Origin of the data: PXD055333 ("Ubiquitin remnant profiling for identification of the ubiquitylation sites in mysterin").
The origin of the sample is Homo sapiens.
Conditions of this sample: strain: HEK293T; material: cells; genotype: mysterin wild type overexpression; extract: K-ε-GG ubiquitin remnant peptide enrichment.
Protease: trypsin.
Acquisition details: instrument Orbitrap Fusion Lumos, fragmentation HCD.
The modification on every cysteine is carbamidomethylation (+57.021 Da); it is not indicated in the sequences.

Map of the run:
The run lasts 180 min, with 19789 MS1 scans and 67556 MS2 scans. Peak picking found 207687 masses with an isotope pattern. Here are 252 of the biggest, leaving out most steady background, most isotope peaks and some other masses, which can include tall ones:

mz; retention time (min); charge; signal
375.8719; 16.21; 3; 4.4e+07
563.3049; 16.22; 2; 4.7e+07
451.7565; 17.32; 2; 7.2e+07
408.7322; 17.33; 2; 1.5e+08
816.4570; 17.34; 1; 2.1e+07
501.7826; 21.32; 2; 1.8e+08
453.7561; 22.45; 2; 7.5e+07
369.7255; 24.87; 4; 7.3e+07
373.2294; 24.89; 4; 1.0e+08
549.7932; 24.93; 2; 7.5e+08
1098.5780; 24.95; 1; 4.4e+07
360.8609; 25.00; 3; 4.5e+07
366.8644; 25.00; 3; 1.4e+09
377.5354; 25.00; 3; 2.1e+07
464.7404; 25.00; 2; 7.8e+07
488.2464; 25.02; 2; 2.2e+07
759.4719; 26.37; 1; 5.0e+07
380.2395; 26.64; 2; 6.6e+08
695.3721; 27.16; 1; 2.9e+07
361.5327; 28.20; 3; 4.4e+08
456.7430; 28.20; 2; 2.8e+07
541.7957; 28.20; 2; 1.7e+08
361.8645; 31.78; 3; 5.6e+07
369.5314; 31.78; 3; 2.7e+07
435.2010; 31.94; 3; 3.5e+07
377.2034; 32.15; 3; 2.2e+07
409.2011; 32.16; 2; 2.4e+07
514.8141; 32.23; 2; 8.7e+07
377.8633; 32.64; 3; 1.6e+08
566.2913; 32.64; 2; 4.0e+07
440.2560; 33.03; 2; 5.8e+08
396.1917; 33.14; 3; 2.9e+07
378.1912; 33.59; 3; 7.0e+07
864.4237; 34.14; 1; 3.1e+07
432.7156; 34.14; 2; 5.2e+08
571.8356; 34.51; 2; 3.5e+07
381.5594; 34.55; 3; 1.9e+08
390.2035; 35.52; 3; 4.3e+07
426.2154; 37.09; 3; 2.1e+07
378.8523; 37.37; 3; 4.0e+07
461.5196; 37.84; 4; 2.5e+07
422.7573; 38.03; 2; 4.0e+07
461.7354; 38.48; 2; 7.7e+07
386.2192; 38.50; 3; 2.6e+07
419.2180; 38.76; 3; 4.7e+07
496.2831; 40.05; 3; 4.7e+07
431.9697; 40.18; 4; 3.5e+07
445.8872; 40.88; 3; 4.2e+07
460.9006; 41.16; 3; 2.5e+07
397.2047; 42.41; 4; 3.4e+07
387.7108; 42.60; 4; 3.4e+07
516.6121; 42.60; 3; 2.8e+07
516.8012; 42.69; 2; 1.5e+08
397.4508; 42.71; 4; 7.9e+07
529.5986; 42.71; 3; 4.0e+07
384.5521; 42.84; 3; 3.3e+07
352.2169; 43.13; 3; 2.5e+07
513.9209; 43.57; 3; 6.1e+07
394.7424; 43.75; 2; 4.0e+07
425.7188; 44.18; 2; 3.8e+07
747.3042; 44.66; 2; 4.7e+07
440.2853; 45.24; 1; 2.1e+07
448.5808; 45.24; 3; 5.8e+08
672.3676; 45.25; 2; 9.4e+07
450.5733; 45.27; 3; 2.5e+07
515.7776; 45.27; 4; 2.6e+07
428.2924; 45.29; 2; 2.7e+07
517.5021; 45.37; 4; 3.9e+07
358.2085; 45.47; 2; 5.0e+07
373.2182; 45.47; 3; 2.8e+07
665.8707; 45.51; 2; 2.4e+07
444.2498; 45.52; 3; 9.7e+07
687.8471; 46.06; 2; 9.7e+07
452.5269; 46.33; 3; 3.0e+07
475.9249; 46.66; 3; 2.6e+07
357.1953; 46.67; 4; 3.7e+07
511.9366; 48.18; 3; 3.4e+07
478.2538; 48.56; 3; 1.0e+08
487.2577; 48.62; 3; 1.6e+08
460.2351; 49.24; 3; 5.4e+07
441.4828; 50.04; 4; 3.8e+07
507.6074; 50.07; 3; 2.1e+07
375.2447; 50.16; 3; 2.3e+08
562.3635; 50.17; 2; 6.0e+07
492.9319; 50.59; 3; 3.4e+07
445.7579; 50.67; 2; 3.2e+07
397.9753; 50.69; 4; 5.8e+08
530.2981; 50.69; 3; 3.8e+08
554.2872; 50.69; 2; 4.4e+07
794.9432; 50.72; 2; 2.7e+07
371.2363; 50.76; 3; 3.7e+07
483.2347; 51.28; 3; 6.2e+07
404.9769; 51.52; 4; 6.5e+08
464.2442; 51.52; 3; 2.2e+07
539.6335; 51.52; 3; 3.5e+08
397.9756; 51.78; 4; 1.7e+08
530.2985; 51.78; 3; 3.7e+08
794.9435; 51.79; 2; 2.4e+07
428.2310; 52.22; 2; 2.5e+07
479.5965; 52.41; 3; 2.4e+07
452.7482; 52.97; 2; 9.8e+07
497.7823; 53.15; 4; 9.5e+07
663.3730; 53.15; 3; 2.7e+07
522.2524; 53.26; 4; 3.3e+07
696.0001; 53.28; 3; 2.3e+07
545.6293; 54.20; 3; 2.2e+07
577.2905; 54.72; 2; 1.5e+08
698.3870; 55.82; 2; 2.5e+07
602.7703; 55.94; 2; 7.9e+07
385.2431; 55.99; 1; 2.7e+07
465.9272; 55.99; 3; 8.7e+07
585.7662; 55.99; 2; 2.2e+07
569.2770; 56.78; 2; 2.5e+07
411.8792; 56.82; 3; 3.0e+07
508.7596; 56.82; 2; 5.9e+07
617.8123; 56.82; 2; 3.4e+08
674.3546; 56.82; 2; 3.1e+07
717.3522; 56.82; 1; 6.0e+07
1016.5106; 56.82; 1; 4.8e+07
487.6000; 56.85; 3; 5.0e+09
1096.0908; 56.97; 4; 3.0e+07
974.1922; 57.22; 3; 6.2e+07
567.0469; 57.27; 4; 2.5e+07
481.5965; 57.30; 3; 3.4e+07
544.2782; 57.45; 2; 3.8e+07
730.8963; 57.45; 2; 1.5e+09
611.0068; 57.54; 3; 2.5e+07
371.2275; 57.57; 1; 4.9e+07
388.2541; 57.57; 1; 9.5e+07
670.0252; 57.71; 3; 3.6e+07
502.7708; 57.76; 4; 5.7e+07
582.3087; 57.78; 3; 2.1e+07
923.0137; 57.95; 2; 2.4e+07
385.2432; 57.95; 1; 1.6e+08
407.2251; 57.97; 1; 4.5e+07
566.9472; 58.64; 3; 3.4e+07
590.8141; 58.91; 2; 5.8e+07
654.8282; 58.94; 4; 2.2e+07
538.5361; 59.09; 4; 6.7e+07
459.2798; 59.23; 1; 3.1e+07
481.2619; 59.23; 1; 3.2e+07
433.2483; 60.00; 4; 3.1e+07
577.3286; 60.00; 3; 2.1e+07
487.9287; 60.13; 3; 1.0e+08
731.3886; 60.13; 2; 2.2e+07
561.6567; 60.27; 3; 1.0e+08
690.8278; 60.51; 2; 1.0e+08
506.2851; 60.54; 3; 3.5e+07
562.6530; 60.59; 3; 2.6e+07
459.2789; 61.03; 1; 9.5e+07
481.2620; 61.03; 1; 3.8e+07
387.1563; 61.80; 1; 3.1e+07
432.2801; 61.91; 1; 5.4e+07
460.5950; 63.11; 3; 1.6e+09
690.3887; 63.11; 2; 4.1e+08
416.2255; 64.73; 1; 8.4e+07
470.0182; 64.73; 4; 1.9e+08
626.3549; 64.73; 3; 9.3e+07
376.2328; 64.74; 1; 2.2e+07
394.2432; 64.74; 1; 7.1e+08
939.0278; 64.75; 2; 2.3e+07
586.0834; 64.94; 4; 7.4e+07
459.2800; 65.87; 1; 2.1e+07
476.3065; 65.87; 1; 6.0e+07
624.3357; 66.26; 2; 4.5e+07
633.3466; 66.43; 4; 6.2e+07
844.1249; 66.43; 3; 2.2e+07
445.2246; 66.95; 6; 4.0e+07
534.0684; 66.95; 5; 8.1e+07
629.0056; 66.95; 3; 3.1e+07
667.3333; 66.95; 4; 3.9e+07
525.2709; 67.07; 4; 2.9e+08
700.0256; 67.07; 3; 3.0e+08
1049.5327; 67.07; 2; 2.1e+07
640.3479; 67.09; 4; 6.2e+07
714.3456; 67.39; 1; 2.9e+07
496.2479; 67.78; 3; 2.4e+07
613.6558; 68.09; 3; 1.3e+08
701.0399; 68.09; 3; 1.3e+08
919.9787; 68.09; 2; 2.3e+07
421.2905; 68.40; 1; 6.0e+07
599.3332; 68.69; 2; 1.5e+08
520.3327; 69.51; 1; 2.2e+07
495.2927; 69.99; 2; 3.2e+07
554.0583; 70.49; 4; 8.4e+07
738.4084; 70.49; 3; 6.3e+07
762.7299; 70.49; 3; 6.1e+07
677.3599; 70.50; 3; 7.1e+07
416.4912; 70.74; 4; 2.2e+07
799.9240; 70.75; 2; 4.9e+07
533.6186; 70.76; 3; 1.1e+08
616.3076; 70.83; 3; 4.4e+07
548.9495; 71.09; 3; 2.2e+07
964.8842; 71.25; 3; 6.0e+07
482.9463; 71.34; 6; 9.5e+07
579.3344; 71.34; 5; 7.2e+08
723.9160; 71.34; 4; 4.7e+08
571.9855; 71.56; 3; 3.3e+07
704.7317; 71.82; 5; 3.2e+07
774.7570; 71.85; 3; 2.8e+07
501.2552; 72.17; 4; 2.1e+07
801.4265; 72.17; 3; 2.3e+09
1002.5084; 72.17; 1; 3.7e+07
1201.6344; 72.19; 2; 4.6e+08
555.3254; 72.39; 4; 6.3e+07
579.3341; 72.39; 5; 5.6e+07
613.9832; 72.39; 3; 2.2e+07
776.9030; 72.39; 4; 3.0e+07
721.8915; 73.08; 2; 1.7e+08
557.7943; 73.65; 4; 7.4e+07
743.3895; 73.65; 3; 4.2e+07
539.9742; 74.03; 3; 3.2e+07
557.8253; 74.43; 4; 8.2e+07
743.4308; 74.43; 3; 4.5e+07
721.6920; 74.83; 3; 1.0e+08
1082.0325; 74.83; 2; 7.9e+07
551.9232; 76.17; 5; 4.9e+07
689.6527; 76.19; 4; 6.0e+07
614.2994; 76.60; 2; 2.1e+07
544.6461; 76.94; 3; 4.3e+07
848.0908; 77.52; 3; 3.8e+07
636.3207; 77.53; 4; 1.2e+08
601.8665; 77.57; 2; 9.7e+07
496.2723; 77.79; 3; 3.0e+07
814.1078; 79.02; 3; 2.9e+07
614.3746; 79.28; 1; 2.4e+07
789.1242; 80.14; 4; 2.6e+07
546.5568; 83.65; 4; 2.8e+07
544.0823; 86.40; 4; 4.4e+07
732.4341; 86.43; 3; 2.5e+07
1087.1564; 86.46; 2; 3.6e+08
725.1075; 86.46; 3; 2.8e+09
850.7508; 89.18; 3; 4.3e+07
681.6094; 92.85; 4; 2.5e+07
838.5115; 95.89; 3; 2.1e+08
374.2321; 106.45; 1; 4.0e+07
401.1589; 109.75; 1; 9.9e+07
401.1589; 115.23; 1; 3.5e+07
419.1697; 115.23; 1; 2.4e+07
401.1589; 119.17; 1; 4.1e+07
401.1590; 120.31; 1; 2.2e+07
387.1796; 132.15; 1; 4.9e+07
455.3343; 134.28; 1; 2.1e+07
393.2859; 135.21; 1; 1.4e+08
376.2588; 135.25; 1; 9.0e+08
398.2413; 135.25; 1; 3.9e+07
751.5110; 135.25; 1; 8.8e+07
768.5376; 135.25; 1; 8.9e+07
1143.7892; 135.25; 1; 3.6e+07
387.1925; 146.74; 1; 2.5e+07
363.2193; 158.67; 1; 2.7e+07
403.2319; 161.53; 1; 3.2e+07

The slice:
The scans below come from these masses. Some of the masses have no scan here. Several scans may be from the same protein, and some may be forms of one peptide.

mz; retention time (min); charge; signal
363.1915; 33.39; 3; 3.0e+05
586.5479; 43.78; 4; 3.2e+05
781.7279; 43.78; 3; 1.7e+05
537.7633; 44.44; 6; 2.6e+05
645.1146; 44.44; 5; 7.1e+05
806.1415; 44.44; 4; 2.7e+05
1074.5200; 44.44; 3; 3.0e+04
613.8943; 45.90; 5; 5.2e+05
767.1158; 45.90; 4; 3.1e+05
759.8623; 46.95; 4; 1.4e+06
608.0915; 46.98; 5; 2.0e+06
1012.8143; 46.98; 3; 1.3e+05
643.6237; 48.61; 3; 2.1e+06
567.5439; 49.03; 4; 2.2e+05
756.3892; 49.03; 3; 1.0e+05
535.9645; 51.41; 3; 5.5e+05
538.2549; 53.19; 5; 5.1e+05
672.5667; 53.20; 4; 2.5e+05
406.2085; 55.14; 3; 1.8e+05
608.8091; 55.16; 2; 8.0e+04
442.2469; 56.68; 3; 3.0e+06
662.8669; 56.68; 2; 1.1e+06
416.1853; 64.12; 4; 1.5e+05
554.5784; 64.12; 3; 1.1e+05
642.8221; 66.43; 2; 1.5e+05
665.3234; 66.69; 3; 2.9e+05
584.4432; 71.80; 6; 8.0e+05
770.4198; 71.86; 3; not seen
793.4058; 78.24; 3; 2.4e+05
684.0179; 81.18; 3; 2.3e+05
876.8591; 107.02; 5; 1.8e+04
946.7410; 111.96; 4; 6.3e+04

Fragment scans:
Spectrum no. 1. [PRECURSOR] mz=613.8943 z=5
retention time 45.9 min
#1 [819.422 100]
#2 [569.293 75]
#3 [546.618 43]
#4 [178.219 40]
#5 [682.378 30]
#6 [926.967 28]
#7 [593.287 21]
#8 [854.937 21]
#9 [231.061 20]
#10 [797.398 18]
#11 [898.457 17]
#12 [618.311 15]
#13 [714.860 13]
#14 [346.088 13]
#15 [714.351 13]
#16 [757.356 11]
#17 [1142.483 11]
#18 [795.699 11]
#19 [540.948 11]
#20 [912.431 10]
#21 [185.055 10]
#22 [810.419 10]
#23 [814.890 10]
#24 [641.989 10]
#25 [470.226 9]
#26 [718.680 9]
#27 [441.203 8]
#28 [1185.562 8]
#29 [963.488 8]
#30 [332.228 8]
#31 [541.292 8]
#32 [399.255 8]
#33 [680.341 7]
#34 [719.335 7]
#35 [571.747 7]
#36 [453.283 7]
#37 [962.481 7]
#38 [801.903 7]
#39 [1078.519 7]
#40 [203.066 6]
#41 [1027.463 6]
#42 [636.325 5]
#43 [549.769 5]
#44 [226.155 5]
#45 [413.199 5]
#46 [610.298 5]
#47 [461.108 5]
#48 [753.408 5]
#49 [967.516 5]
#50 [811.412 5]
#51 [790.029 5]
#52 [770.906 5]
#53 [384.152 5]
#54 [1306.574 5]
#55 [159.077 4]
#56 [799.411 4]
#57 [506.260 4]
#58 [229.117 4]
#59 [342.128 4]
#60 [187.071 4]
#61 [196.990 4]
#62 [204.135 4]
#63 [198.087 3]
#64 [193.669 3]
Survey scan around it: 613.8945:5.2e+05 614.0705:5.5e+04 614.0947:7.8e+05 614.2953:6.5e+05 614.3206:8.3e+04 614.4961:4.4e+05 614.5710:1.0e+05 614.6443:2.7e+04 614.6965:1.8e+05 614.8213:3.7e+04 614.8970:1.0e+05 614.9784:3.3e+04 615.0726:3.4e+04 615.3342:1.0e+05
Assignments: 204.14: y2 +GK, 332.23: y3 +K, 506.26: y9++, 549.77: y10++ +S, 1185.56: y11 +S, 593.29: y11++, 714.35: y12++ +K(+114.04), 770.91: y13++ +L, 819.42: y14++ +P, 546.62: y14+++, 854.94: y15++ +A, 898.46: y16++ +S, 926.97: y17++ +G, 618.31: y17+++, 962.48: y18++ +A, 641.99: y18+++, 680.34: y19+++ +D, 718.68: y20+++ +D, 226.16: b2 +KP, 470.23: b4 +ED, 569.29: b5 +V, 682.38: b6 +L, 797.40: b7 +D, 912.43: b8 +D, 1027.46: b9 +D, 1142.48: b10 +D, 571.75: b10++, 810.42: y14-H2O++, 610.30: parent-H2O^5, 159.08: int SA, 187.07: int DA, 203.07: int DD-CO, 229.12: int LD, 231.06: int DD, 342.13: int PED, 346.09: int DDD, 453.28: int PLK(+114.04), 714.86: y12++ M+1
Peptide candidates: {"KPEDVLDDDDAGSAPLK(+114.04)SSGQHQNDKGK": "99%"}

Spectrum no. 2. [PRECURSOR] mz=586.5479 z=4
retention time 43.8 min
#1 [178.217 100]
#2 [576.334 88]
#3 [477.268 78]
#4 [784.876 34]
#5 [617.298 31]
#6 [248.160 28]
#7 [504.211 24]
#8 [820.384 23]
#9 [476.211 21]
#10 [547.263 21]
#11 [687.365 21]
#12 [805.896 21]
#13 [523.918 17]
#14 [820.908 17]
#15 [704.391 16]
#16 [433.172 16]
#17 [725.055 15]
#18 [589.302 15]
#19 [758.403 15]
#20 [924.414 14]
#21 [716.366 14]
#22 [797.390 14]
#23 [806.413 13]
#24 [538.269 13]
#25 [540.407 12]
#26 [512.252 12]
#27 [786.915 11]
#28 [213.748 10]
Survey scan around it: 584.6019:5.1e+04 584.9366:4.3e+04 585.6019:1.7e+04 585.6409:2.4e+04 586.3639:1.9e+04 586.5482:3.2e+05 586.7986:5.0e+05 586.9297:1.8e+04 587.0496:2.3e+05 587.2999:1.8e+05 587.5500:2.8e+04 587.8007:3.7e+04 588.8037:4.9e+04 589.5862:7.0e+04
Assignments: 248.16: y2 +TK, 477.27: y4 +TQ, 576.33: y5 +V, 704.39: y6 +Q, 687.37: y18+++, 504.21: b5, 617.30: b6 +I, 716.37: b7 +V, 784.88: b14++, 820.38: b15++ +A, 547.26: b15+++, 758.40: y7-NH3, 805.90: y14-NH3++, 476.21: a5, 433.17: int PDGY
Peptide candidates: {"APDGYIVK(+114.04)SQHSGNAQVTQTK": "90%"}

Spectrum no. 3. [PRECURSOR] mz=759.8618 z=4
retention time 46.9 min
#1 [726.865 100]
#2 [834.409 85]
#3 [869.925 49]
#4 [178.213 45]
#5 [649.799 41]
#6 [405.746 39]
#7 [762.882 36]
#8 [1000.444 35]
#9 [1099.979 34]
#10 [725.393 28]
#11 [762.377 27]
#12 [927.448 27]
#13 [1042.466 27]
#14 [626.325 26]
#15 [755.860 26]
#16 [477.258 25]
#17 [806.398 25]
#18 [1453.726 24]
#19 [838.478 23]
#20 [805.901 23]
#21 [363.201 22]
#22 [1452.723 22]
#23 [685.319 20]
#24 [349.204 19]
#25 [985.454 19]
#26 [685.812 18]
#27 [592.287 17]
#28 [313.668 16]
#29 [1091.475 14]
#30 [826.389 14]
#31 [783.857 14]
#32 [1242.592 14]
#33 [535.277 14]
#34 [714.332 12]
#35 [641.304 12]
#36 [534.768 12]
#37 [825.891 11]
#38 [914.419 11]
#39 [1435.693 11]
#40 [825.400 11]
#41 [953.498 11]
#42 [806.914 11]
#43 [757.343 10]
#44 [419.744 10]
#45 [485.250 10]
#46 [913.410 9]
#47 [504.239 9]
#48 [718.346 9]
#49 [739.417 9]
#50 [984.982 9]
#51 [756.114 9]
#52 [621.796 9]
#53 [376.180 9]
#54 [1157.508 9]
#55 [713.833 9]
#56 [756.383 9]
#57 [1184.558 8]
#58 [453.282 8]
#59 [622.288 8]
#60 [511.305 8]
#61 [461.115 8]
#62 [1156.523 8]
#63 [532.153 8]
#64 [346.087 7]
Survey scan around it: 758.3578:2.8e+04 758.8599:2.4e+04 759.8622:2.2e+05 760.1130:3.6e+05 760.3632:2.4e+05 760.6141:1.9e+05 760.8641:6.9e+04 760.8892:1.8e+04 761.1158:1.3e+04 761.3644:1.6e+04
Assignments: 376.18: y3 +NDK, 504.24: y4 +Q, 641.30: y5 +H, 826.39: y7 +GQ, 913.41: y8 +S, 1000.44: y9 +S, 1242.59: y10 +K(+114.04), 621.80: y10++, 1452.72: y12 +PL, 726.87: y12++, 762.38: y13++ +A, 805.90: y14++ +S, 834.41: y15++ +G, 869.93: y16++ +A, 927.45: y17++ +D, 1042.47: y19++ +DD, 1099.98: y20++ +D, 1156.52: y21++ +L, 511.31: b4, 626.33: b5 +D, 313.67: b5++, 725.39: b6 +V, 363.20: b6++, 838.48: b7 +L, 419.74: b7++, 953.50: b8 +D, 477.26: b8++, 534.77: b9++ +D, 592.29: b10++ +D, 649.80: b11++ +D, 685.32: b12++ +A, 713.83: b13++ +G, 757.34: b14++ +S, 1435.69: y12-NH3, 718.35: y12-NH3++, 825.40: y15-H2O++, 825.89: y15-NH3++, 1091.48: y20-NH3++, 783.86: b15-H2O++, 346.09: int DDD, 453.28: int PLK(+114.04), 461.12: int DDDD, 714.33: b13++ M+1, 762.88: y13++ M+1, 806.40: y14++ M+1, 1453.73: y12 M+1
Peptide candidates: {"RKPEDVLDDDDAGSAPLK(+114.04)SSGQHQNDK": "99%"}

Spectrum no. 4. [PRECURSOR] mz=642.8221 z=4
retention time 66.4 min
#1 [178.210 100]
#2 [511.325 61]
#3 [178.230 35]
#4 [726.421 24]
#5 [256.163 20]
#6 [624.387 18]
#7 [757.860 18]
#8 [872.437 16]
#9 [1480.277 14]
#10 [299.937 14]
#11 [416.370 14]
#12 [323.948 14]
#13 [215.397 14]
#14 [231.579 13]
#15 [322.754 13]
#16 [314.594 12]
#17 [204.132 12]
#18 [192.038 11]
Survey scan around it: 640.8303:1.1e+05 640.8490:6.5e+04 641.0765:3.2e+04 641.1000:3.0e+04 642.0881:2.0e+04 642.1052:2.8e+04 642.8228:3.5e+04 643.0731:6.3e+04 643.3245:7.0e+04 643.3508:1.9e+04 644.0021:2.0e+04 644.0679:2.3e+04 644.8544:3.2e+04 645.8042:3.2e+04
Assignments: 204.13: y2 +GK, 511.33: y5 +PPL, 256.16: y5++, 726.42: y7 +NT, 872.44: y8-NH3, 757.86: b12-H2O++
Peptide candidates: {"LKEIEK(+114.04)QDDMTSFYNTPPLGK": "30%", "LK(+114.04)EIEKQDDMTSFYNTPPLGK": "30%", "other": "40%"}
These differ only in where the modification sits.

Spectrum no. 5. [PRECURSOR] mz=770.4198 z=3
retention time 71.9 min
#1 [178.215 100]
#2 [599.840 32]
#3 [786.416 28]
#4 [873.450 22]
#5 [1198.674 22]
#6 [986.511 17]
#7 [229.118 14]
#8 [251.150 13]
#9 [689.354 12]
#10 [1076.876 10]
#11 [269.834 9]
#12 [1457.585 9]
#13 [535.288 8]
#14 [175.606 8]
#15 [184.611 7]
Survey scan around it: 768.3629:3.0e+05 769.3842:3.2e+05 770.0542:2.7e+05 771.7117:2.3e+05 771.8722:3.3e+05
Assignments: 535.29: y4, 689.35: y6 +GP, 786.42: y7 +P, 873.45: y8 +S, 251.15: b2 +LH
Peptide candidates: {"LHLQK(+114.04)INDFVLSPGPQPYK picked at isotope +1": "90%"}

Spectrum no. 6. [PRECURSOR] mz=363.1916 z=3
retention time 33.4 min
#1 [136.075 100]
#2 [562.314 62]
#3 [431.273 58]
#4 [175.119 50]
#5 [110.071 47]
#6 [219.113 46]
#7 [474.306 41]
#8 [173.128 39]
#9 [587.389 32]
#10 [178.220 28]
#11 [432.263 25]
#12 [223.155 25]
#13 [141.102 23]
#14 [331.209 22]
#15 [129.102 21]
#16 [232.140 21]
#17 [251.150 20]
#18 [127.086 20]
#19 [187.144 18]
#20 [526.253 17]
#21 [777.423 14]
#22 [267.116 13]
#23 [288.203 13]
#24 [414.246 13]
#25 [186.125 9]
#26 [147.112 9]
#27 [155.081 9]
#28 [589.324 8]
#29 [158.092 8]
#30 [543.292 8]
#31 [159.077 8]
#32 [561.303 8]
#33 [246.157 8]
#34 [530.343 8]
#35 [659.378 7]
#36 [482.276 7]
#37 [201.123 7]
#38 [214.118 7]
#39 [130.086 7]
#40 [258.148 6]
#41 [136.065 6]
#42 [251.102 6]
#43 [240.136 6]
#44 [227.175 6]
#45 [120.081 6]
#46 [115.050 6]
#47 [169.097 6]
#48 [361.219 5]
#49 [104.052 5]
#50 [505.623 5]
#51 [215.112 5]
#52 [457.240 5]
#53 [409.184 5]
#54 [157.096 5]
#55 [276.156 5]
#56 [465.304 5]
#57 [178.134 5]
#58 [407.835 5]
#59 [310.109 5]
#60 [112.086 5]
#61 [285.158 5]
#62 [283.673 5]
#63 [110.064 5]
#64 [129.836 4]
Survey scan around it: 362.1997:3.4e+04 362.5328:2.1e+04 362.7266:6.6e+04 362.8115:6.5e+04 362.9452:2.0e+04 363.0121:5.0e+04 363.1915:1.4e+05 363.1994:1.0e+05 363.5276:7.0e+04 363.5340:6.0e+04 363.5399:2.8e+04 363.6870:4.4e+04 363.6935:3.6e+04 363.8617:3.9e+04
Assignments: -
Peptide candidates: no confident match

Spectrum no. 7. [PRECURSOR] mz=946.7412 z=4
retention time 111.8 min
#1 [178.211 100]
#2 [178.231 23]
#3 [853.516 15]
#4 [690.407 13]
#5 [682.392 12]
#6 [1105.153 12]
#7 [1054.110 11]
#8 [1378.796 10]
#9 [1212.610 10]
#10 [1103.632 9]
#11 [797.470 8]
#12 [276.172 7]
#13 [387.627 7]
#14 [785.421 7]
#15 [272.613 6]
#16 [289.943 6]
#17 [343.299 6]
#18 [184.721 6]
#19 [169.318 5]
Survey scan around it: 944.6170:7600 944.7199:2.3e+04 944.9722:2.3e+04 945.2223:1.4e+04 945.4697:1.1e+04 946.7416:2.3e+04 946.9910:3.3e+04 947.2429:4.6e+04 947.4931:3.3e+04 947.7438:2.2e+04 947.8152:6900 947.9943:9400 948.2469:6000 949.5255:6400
Assignments: 682.39: y7, 1378.80: y12, 853.52: y15++ +LTL, 1054.11: y19++, 1103.63: y20++ +V
Peptide candidates: {"DDDFLGGAECSLGQIVSSQVLTLPLMLK(+114.04)PGKPAGR": "60%", "other": "40%"}

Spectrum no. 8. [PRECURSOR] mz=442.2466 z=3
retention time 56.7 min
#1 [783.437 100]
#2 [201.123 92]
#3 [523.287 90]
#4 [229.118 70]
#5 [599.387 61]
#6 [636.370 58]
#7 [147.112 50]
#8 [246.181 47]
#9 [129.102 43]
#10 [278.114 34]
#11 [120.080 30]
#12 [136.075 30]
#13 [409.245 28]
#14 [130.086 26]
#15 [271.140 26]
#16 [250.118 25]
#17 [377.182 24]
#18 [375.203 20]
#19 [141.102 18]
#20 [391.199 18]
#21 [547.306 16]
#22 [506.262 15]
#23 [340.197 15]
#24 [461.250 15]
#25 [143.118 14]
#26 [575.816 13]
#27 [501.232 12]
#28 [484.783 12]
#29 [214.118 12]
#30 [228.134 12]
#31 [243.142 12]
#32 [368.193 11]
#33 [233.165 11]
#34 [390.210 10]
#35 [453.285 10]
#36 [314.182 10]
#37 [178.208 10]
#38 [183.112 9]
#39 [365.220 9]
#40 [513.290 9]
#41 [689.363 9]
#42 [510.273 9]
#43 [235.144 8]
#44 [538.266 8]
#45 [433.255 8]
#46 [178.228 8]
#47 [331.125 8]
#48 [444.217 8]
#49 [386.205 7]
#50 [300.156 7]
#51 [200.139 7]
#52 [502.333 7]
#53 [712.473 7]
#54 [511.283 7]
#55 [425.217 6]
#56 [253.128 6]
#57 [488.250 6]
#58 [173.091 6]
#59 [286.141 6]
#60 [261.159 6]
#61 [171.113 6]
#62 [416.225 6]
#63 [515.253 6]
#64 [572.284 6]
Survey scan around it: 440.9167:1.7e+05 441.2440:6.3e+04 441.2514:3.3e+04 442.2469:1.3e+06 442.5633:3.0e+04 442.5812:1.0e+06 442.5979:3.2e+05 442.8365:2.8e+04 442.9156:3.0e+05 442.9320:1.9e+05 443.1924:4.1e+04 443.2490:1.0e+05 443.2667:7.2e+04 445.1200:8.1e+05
Assignments: 147.11: y1 +K, 246.18: y2 +V, 409.25: y3 +Y, 523.29: y4 +N, 636.37: y5 +I, 783.44: y6 +F, 513.29: y7++ +K(+114.04), 229.12: b2 +VE, 300.16: b3 +A, 689.36: b5 +K(+114.04)F, 129.10: y1-H2O, 130.09: y1-NH3, 506.26: y4-NH3, 201.12: a2, 200.14: int IN-CO, 228.13: int IN, 233.17: int FI-CO, 250.12: int NY-CO, 261.16: int FI, 278.11: int NY, 314.18: int AK(+114.04), 375.20: int FIN, 377.18: int NYV, 390.21: int K(+114.04)F, 391.20: int INY, 461.25: int AK(+114.04)F, 538.27: int FINY, 120.08: immonium F, 136.08: immonium Y
Peptide candidates: {"VEAK(+114.04)FINYVK": "99%"}

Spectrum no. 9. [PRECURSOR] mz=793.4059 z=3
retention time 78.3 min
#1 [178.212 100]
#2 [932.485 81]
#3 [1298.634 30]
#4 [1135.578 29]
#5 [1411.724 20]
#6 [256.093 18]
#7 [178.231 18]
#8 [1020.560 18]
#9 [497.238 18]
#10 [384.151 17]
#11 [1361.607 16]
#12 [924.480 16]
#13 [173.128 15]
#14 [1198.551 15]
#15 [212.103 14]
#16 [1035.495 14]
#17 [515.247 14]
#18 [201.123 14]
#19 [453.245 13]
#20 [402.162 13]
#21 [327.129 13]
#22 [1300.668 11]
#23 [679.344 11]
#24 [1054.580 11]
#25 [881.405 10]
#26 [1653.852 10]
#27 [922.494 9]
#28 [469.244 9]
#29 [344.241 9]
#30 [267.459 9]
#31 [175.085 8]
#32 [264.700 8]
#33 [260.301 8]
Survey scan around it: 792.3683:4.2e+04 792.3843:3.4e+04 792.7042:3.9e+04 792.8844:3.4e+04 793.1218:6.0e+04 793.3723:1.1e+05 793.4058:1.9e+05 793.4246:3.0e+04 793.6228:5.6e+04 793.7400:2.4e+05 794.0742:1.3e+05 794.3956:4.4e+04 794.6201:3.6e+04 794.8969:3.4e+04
Assignments: 679.34: y6, 1020.56: y8 +VK(+114.04), 1135.58: y9 +D, 1298.63: y10 +Y, 1411.72: y11 +L, 932.49: y15++, 402.16: b5, 515.25: b6 +I, 256.09: b3-H2O, 327.13: b4-H2O, 384.15: b5-H2O, 497.24: b6-H2O, 212.10: int PN, 453.25: int PNLQ
Peptide candidates: {"DGTAGIPNLQLYDVK(+114.04)TGTCLK": "90%"}

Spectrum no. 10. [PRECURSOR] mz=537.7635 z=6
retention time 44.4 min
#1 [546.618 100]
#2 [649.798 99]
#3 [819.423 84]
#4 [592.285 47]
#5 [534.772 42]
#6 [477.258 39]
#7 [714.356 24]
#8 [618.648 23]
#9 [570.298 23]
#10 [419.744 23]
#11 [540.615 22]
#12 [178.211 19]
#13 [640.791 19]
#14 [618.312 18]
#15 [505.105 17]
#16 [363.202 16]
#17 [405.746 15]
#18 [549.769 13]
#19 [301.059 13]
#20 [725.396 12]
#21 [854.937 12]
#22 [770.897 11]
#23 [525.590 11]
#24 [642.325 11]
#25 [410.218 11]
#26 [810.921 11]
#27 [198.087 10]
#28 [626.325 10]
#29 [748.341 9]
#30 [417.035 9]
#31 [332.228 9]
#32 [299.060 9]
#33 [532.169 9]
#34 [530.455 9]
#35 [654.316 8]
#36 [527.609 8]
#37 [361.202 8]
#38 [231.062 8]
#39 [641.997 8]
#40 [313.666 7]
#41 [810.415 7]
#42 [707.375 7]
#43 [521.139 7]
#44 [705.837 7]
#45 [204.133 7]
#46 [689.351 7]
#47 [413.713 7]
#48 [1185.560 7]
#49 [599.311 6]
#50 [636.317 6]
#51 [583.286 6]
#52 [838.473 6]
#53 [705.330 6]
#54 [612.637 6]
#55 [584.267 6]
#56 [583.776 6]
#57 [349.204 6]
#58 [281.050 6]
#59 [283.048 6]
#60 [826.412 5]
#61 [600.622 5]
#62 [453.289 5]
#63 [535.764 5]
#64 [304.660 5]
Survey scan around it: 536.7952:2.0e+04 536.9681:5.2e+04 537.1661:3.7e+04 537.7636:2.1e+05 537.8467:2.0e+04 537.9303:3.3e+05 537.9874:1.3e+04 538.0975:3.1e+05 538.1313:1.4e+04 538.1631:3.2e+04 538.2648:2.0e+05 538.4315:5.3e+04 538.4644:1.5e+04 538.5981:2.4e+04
Against scan 1, the neutral mass is about 156.10 Da heavier. Shared peaks include scan 1's y11, y12++, y13++, y14++, y14+++, y15++, y17+++ and y18+++. Shifted by that mass, divided by the ion's charge: scan 1's b4 to 626.33 (b5 here), b5 to 725.40 (b6 here), b6 to 838.47 (b7 here), b10++ to 649.80 (b11++ here).
Assignments: 204.13: y2 +GK, 332.23: y3 +K, 689.35: y6 +QND, 826.41: y7 +H, 413.71: y7++, 549.77: y10++ +SGQ, 1185.56: y11 +S, 714.36: y12++ +K(+114.04), 770.90: y13++ +L, 819.42: y14++ +P, 546.62: y14+++, 854.94: y15++ +A, 570.30: y15+++, 599.31: y16+++ +S, 618.31: y17+++ +G, 642.00: y18+++ +A, 626.33: b5, 313.67: b5++, 725.40: b6 +V, 363.20: b6++, 838.47: b7 +L, 419.74: b7++, 477.26: b8++ +D, 534.77: b9++ +D, 592.29: b10++ +D, 649.80: b11++ +D, 705.84: y12-NH3++, 810.42: y14-H2O++, 304.66: b5-H2O++, 583.29: b10-H2O++, 583.78: b10-NH3++, 640.79: b11-H2O++, 748.34: b14-H2O++, 231.06: int DD, 618.65: y17+++ M+1, 642.33: y18+++ M+1, 810.92: y14-H2O++ M+1
Peptide candidates: {"RKPEDVLDDDDAGSAPLK(+114.04)SSGQHQNDKGK": "99%"}

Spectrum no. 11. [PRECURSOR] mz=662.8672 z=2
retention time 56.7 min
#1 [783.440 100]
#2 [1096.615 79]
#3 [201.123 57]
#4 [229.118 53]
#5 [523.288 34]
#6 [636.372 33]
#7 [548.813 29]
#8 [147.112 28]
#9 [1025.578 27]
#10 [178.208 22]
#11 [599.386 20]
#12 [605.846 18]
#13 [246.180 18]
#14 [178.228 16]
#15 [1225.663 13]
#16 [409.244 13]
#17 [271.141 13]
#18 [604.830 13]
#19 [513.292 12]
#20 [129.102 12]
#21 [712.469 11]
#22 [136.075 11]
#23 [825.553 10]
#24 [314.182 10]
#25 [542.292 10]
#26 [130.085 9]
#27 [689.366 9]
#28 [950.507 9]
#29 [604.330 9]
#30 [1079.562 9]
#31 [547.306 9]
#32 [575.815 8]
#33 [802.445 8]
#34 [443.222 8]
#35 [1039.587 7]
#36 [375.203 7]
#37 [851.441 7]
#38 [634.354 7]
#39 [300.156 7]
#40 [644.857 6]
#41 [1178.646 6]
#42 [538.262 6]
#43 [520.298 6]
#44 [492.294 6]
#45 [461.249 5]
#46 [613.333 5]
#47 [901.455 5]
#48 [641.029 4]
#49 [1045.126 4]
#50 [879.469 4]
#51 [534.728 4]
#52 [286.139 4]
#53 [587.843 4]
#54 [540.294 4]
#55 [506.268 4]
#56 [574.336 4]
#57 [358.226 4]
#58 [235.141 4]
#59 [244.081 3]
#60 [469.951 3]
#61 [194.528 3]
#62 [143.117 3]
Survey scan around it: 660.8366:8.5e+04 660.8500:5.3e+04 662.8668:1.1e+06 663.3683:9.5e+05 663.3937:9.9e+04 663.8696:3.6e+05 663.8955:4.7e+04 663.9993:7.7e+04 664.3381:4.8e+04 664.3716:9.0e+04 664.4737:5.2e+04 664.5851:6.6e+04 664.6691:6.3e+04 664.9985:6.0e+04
The same neutral mass as scan 8, at another charge and at about the same time. Recurring here: that scan's b5, y1, y2, y3, y4, y5, y6 and y7++.
Assignments: 147.11: y1 +K, 246.18: y2 +V, 409.24: y3 +Y, 523.29: y4 +N, 636.37: y5 +I, 783.44: y6 +F, 1025.58: y7 +K(+114.04), 513.29: y7++, 1096.62: y8 +A, 548.81: y8++, 1225.66: y9 +E, 613.33: y9++, 229.12: b2 +VE, 300.16: b3 +A, 542.29: b4 +K(+114.04), 689.37: b5 +F, 802.45: b6 +I, 129.10: y1-H2O, 130.09: y1-NH3, 540.29: y8-NH3++, 604.33: y9-H2O++, 201.12: a2, 314.18: int AK(+114.04), 375.20: int FIN, 443.22: int EAK(+114.04), 461.25: int AK(+114.04)F, 538.26: int FINY, 574.34: int AK(+114.04)FI, 136.08: immonium Y, 604.83: y9-H2O++ M+1
Peptide candidates: {"VEAK(+114.04)FINYVK": "99%"}

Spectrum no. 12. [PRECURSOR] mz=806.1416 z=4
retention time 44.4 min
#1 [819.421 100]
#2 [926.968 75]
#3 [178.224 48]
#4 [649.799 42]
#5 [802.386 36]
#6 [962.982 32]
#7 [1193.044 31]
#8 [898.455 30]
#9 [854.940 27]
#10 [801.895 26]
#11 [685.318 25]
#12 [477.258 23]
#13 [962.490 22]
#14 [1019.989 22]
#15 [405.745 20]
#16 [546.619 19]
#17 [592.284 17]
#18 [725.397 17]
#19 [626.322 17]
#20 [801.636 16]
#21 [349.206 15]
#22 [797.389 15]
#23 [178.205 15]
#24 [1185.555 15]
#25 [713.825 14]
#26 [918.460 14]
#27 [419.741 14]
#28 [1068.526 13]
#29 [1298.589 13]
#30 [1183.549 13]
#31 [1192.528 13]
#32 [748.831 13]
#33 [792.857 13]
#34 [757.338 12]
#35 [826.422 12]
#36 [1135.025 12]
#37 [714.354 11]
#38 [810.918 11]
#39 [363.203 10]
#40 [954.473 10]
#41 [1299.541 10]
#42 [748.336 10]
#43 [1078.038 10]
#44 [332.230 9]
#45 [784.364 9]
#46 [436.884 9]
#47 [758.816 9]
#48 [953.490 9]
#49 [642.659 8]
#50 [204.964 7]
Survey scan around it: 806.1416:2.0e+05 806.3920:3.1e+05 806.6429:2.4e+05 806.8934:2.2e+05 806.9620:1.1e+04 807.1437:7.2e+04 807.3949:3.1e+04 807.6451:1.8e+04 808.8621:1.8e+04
Same neutral mass as scan 10, at another charge and at about the same time. Recurring here: scan 10's b11++, y3, y7, y11, y12++, y14++, y14+++ and y15++.
Assignments: 332.23: y3 +KGK, 826.42: y7, 954.47: y8 +Q, 1185.56: y11 +SSG, 714.35: y12++ +K(+114.04), 819.42: y14++ +PL, 546.62: y14+++, 854.94: y15++ +A, 898.46: y16++ +S, 926.97: y17++ +G, 962.49: y18++ +A, 1019.99: y19++ +D, 1135.03: y21++ +DD, 1192.53: y22++ +D, 626.32: b5, 725.40: b6 +V, 363.20: b6++, 419.74: b7++ +L, 953.49: b8 +D, 477.26: b8++, 1068.53: b9 +D, 1183.55: b10 +D, 592.28: b10++, 1298.59: b11 +D, 649.80: b11++, 685.32: b12++ +A, 713.83: b13++ +G, 757.34: b14++ +S, 792.86: b15++ +A, 810.92: y14-NH3++, 918.46: y17-NH3++, 748.34: b14-H2O++, 748.83: b14-NH3++, 801.64: parent-H2O++++, 801.90: parent-NH3++++
Peptide candidates: {"RKPEDVLDDDDAGSAPLK(+114.04)SSGQHQNDKGK": "99%"}

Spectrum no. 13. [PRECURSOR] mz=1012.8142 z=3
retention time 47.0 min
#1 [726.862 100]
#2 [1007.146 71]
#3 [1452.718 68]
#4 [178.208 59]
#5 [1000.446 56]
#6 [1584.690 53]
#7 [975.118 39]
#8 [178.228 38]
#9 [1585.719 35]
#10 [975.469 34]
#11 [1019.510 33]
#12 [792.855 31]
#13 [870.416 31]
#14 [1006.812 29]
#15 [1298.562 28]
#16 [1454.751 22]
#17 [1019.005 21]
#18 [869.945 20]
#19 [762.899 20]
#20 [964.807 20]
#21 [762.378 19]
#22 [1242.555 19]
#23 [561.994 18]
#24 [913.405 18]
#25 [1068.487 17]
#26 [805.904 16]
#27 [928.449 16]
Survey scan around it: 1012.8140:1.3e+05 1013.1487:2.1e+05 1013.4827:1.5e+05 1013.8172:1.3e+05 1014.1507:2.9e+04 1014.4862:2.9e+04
The same neutral mass as scan 3, in a different charge state and at about the same time. Recurring here: that scan's y8, y9, y12, y12++, y13++ and y14++.
Assignments: 913.41: y8, 1000.45: y9 +S, 1452.72: y12 +PLK(+114.04), 726.86: y12++, 762.38: y13++ +A, 805.90: y14++ +S, 1298.56: b11, 1584.69: b15, 792.86: b15++, 1019.01: b18++ +PLK(+114.04), 1006.81: parent-H2O+++, 1007.15: parent-NH3+++, 1019.51: b18++ M+1
Peptide candidates: {"RKPEDVLDDDDAGSAPLK(+114.04)SSGQHQNDK": "60%", "other": "40%"}

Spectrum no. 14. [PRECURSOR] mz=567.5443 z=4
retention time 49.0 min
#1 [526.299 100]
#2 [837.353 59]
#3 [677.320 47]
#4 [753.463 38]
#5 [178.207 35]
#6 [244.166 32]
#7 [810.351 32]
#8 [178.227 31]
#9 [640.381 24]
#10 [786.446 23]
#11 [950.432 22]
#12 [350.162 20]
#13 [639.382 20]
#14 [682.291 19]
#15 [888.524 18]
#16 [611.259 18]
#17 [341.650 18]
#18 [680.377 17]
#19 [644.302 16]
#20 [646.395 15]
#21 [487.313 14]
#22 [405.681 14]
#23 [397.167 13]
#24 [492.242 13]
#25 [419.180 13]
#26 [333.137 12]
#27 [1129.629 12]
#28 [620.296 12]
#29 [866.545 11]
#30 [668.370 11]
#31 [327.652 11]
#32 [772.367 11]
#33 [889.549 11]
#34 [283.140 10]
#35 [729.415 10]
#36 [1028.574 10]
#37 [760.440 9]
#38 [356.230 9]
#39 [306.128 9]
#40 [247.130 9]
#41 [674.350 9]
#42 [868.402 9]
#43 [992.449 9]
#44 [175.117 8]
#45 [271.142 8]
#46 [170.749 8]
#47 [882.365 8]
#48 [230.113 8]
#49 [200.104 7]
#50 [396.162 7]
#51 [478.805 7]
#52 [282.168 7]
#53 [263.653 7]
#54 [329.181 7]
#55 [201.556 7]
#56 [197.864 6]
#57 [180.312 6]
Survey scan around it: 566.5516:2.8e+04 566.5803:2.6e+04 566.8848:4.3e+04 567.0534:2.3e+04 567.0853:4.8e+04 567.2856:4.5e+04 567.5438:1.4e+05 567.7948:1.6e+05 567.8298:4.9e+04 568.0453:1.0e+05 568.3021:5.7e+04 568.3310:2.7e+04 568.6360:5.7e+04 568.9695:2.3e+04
Assignments: 244.17: y2 +PK, 526.30: y5 +PNA, 263.65: y5++, 639.38: y6 +L, 786.45: y7 +F, 1028.57: y8 +K(+114.04), 1129.63: y9 +T, 729.42: y12++ +VTQ, 611.26: b6, 306.13: b6++, 682.29: b7 +A, 341.65: b7++, 810.35: b8 +Q, 405.68: b8++, 620.30: b12++, 333.14: b7-NH3++, 397.17: b8-NH3++, 992.45: b10-H2O, 283.14: int PNA, 329.18: int QVT, 396.16: int HSGN
Peptide candidates: {"SQHSGNAQVTQTK(+114.04)FLPNAPK": "90%"}

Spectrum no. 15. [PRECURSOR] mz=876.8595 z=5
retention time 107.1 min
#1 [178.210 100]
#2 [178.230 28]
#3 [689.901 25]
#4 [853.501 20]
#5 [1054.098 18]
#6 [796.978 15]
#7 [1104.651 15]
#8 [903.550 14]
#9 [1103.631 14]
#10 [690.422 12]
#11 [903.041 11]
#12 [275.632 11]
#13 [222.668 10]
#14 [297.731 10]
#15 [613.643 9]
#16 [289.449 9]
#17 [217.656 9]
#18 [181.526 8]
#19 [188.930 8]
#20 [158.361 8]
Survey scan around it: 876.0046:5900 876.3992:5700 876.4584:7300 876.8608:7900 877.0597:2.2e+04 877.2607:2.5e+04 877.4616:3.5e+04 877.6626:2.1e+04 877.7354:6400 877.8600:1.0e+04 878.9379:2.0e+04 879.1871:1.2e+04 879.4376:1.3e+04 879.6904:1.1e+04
Assignments: 689.90: y12++, 796.98: y14++ +TL, 853.50: y15++ +L, 903.04: y16++ +V, 1054.10: y19++ +SSQ, 1103.63: y20++ +V, 903.55: y16++ M+1
Peptide candidates: {"TPELRDDDFLGGAECSLGQIVSSQVLTLPLMLKPGK(+114.04)PAGR": "30%", "TPELRDDDFLGGAECSLGQIVSSQVLTLPLMLK(+114.04)PGKPAGR": "30%", "other": "40%"}
These differ only in where the modification sits.

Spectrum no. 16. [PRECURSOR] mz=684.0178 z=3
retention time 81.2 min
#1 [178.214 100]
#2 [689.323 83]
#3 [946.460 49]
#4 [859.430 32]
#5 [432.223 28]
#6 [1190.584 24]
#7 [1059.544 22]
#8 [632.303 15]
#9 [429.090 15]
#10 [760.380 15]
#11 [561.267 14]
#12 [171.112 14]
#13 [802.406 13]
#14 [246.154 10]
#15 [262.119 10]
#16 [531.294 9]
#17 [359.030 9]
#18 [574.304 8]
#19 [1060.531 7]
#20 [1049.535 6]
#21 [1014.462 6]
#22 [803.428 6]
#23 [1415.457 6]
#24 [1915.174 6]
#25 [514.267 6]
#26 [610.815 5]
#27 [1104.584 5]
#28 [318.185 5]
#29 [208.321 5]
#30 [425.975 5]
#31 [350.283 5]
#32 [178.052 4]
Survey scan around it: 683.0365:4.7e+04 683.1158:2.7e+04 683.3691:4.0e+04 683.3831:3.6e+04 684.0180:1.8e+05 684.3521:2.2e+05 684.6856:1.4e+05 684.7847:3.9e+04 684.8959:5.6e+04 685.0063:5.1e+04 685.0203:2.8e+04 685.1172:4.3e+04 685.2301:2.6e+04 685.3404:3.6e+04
Assignments: 246.15: y2 +AR, 561.27: y5 +EGE, 632.30: y6 +A, 689.32: y7 +G, 802.41: y8 +I, 859.43: y9 +G, 946.46: y10 +S, 1059.54: y11 +L, 1190.58: y12 +M, 760.38: y14++ +SK(+114.04), 171.11: b2 +VA, 318.19: b3 +F, 432.22: b4 +N, 531.29: b5 +V, 1104.58: b9, 514.27: b5-NH3, 262.12: int FN, 574.30: int SK(+114.04)ML
Peptide candidates: {"VAFNVSK(+114.04)MLSGIGAEGEAR": "99%"}

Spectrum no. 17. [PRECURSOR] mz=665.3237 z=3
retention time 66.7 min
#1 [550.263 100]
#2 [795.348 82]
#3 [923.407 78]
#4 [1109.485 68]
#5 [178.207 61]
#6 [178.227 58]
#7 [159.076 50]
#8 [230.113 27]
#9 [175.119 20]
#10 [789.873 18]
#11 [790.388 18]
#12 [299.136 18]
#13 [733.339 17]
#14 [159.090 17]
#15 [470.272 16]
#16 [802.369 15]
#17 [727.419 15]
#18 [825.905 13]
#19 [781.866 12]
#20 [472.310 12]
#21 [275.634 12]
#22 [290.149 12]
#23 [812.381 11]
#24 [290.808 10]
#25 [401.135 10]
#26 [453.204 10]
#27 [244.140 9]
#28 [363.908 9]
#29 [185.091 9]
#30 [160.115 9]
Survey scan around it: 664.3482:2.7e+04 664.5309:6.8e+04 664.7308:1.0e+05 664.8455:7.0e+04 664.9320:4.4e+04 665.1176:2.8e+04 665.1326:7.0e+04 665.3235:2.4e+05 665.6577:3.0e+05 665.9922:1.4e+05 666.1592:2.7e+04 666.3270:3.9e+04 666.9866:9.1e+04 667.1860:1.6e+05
Assignments: 175.12: y1 +R, 290.15: y2 +D, 453.20: y3 +Y, 550.26: y4 +P, 275.63: y4++, 795.35: y6 +MN, 923.41: y7 +Q, 1109.49: y8 +W, 733.34: y10++ +NK(+114.04), 789.87: y11++ +L, 159.08: b2 +TG, 230.11: b3 +A, 299.14: b4-H2O, 470.27: int LNK(+114.04), 159.09: immonium W
Peptide candidates: {"TGASVLNK(+114.04)WQMNPYDR": "99%"}

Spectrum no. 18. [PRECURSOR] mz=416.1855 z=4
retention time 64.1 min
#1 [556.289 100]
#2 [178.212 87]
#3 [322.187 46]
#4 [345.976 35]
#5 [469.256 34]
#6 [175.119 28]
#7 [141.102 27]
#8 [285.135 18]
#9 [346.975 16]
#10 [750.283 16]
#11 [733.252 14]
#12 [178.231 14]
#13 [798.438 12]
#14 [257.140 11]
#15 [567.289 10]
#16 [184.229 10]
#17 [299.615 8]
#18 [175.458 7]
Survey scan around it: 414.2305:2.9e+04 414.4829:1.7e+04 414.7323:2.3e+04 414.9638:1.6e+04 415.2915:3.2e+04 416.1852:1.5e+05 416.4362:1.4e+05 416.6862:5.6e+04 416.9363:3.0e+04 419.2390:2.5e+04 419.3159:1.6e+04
Assignments: 175.12: y1 +R, 322.19: y2 +F, 469.26: y3 +F, 556.29: y4 +S, 733.25: b6, 257.14: int FH-CO, 285.14: int FH
Peptide candidates: {"MFHDDSMK(+114.04)SFFR": "99%"}

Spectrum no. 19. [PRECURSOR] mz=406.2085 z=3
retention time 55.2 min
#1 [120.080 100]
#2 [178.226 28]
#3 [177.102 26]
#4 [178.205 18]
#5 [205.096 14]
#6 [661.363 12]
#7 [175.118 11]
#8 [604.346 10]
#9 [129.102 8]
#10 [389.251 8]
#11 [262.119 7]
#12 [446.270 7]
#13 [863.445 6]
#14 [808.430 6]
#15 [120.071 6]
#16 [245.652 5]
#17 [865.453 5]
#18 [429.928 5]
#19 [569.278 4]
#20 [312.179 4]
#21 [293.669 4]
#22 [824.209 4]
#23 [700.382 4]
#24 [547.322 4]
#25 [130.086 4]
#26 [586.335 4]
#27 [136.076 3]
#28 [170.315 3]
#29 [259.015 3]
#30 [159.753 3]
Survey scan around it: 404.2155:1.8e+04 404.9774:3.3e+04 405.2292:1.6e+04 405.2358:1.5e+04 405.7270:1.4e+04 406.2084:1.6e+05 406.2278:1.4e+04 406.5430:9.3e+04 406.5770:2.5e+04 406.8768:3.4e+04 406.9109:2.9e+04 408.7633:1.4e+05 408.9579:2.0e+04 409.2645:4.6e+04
Assignments: 389.25: y2 +K(+114.04)K, 446.27: y3 +G, 547.32: y4 +T, 604.35: y5 +G, 661.36: y6 +G, 808.43: y7 +F, 865.45: y8 +G, 205.10: b2 +FG, 129.10: y1-H2O, 130.09: y1-NH3, 586.34: y5-H2O, 293.67: y5-H2O++, 177.10: a2, 262.12: int GFG, 120.08: immonium F
Peptide candidates: {"FGFGFGGTGK(+114.04)K": "99%"}

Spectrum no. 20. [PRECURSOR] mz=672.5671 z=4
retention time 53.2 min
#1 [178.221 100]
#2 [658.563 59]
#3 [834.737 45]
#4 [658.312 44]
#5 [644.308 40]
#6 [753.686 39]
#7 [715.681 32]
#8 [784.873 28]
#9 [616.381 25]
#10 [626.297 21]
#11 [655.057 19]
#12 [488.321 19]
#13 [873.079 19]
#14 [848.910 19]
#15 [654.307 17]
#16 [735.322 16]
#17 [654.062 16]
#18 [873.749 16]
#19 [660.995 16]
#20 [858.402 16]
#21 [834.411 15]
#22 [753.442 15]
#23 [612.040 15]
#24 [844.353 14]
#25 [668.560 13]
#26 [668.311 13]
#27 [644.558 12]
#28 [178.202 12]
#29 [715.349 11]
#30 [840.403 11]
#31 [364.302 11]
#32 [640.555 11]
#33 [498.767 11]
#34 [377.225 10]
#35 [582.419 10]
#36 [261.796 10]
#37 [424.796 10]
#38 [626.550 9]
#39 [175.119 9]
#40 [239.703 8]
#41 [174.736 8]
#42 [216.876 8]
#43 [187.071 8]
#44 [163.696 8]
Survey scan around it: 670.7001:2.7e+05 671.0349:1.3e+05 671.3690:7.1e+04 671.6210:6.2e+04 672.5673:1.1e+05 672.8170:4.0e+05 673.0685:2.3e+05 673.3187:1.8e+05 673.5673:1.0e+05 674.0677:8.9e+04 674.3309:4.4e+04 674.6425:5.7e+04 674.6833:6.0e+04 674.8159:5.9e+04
Assignments: 175.12: y1 +R, 488.32: y4 +LSL, 616.38: y5 +Q, 753.44: y6 +H, 377.23: y6++, 498.77: y8++ +NE, 735.32: y12++, 784.87: y13++ +V, 848.91: y14++ +K, 661.00: y16+++ +HF, 715.35: y17+++ +Y, 753.69: y18+++ +D, 834.41: y19+++ +K(+114.04), 187.07: b2 +AD, 844.35: b6, 840.40: y14-NH3++, 658.31: b10-H2O++, 668.31: parent-NH3++++, 668.56: parent-NH3++++ M+1
Peptide candidates: {"ADK(+114.04)DYHFKVDNDENEHQLSLR": "85%", "ADKDYHFK(+114.04)VDNDENEHQLSLR": "10%"}
These differ only in where the modification sits.

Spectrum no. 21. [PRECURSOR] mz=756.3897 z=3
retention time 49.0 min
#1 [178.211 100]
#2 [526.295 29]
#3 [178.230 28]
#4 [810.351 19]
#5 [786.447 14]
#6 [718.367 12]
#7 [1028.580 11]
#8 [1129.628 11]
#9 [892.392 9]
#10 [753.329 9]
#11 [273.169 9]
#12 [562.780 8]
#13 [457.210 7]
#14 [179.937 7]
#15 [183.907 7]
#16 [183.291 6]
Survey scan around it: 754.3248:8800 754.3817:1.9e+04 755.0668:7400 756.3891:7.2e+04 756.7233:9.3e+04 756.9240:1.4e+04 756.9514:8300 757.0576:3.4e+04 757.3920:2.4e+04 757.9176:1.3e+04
Same neutral mass as scan 14, in a different charge state and at about the same time. Shared peaks include scan 14's b8, y5, y7, y8 and y9.
Assignments: 526.30: y5, 786.45: y7 +FL, 1028.58: y8 +K(+114.04), 1129.63: y9 +T, 810.35: b8, 892.39: b9-NH3
Peptide candidates: {"SQHSGNAQVTQTK(+114.04)FLPNAPK": "90%"}

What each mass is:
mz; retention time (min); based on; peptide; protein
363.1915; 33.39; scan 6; not assigned; -
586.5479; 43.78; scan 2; APDGYIVK(+114.04)SQHSGNAQVTQTK; DDX1
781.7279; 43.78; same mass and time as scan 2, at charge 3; APDGYIVK(+114.04)SQHSGNAQVTQTK; DDX1
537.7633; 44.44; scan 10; RKPEDVLDDDDAGSAPLK(+114.04)SSGQHQNDKGK; BSG
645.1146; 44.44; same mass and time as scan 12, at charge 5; RKPEDVLDDDDAGSAPLK(+114.04)SSGQHQNDKGK; BSG
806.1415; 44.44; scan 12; RKPEDVLDDDDAGSAPLK(+114.04)SSGQHQNDKGK; BSG
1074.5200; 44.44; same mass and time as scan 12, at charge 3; RKPEDVLDDDDAGSAPLK(+114.04)SSGQHQNDKGK; BSG
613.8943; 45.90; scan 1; KPEDVLDDDDAGSAPLK(+114.04)SSGQHQNDKGK; BSG
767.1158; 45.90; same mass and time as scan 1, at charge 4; KPEDVLDDDDAGSAPLK(+114.04)SSGQHQNDKGK; BSG
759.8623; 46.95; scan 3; RKPEDVLDDDDAGSAPLK(+114.04)SSGQHQNDK; BSG
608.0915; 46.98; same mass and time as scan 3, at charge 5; RKPEDVLDDDDAGSAPLK(+114.04)SSGQHQNDK; BSG
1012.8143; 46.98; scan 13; RKPEDVLDDDDAGSAPLK(+114.04)SSGQHQNDK (uncertain); BSG, if the peptide is right
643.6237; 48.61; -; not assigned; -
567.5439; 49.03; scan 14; SQHSGNAQVTQTK(+114.04)FLPNAPK; DDX1
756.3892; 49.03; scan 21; SQHSGNAQVTQTK(+114.04)FLPNAPK; DDX1
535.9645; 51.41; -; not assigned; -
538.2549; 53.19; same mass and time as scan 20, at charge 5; ADK(+114.04)DYHFKVDNDENEHQLSLR (site uncertain); NPM1
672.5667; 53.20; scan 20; ADK(+114.04)DYHFKVDNDENEHQLSLR (site uncertain); NPM1
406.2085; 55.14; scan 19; FGFGFGGTGK(+114.04)K; DDX1
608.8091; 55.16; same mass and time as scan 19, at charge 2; FGFGFGGTGK(+114.04)K; DDX1
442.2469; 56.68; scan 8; VEAK(+114.04)FINYVK; NPM1
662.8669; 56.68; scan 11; VEAK(+114.04)FINYVK; NPM1
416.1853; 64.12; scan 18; MFHDDSMK(+114.04)SFFR; CHAF1B
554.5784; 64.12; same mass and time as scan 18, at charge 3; MFHDDSMK(+114.04)SFFR; CHAF1B
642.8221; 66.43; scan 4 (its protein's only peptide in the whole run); LKEIEK(+114.04)QDDMTSFYNTPPLGK (only a guess); PHKB, if the peptide is right (rests on one peptide)
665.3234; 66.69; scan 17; TGASVLNK(+114.04)WQMNPYDR; DDX1
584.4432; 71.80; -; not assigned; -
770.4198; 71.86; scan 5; LHLQK(+114.04)INDFVLSPGPQPYK picked at isotope +1; EIF2A
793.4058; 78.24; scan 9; DGTAGIPNLQLYDVK(+114.04)TGTCLK; EIF2A
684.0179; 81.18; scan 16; VAFNVSK(+114.04)MLSGIGAEGEAR; CHAF1B
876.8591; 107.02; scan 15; TPELRDDDFLGGAECSLGQIVSSQVLTLPLMLKPGK(+114.04)PAGR (only a guess); CPNE1, if the peptide is right
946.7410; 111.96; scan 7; DDDFLGGAECSLGQIVSSQVLTLPLMLK(+114.04)PGKPAGR (uncertain); CPNE1, if the peptide is right

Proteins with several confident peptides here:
- Scans 1, 3, 10 and 12: 3 peptides of Basigin (BSG, P35613). These scans cover residues 349-377 of its 385 residues. Scan 13 may belong here too.
- Scans 2, 14, 17, 19 and 21: 4 peptides of ATP-dependent RNA helicase DDX1 (DDX1, Q92499). These scans cover residues 83-98, 163-173 and 261-288 of its 740 residues.
- Scans 5 and 9: 2 peptides of Eukaryotic translation initiation factor 2A (EIF2A, Q9BY44). These scans cover residues 101-121 and 165-183 of its 585 residues.
- Scans 8, 11 and 20: 2 peptides of Nucleophosmin (NPM1, P06748). These scans cover residues 25-45 and 264-273 of its 294 residues.
- Scans 16 and 18: 2 peptides of Chromatin assembly factor 1 subunit B (CHAF1B, Q13112). These scans cover residues 205-223 and 227-238 of its 559 residues.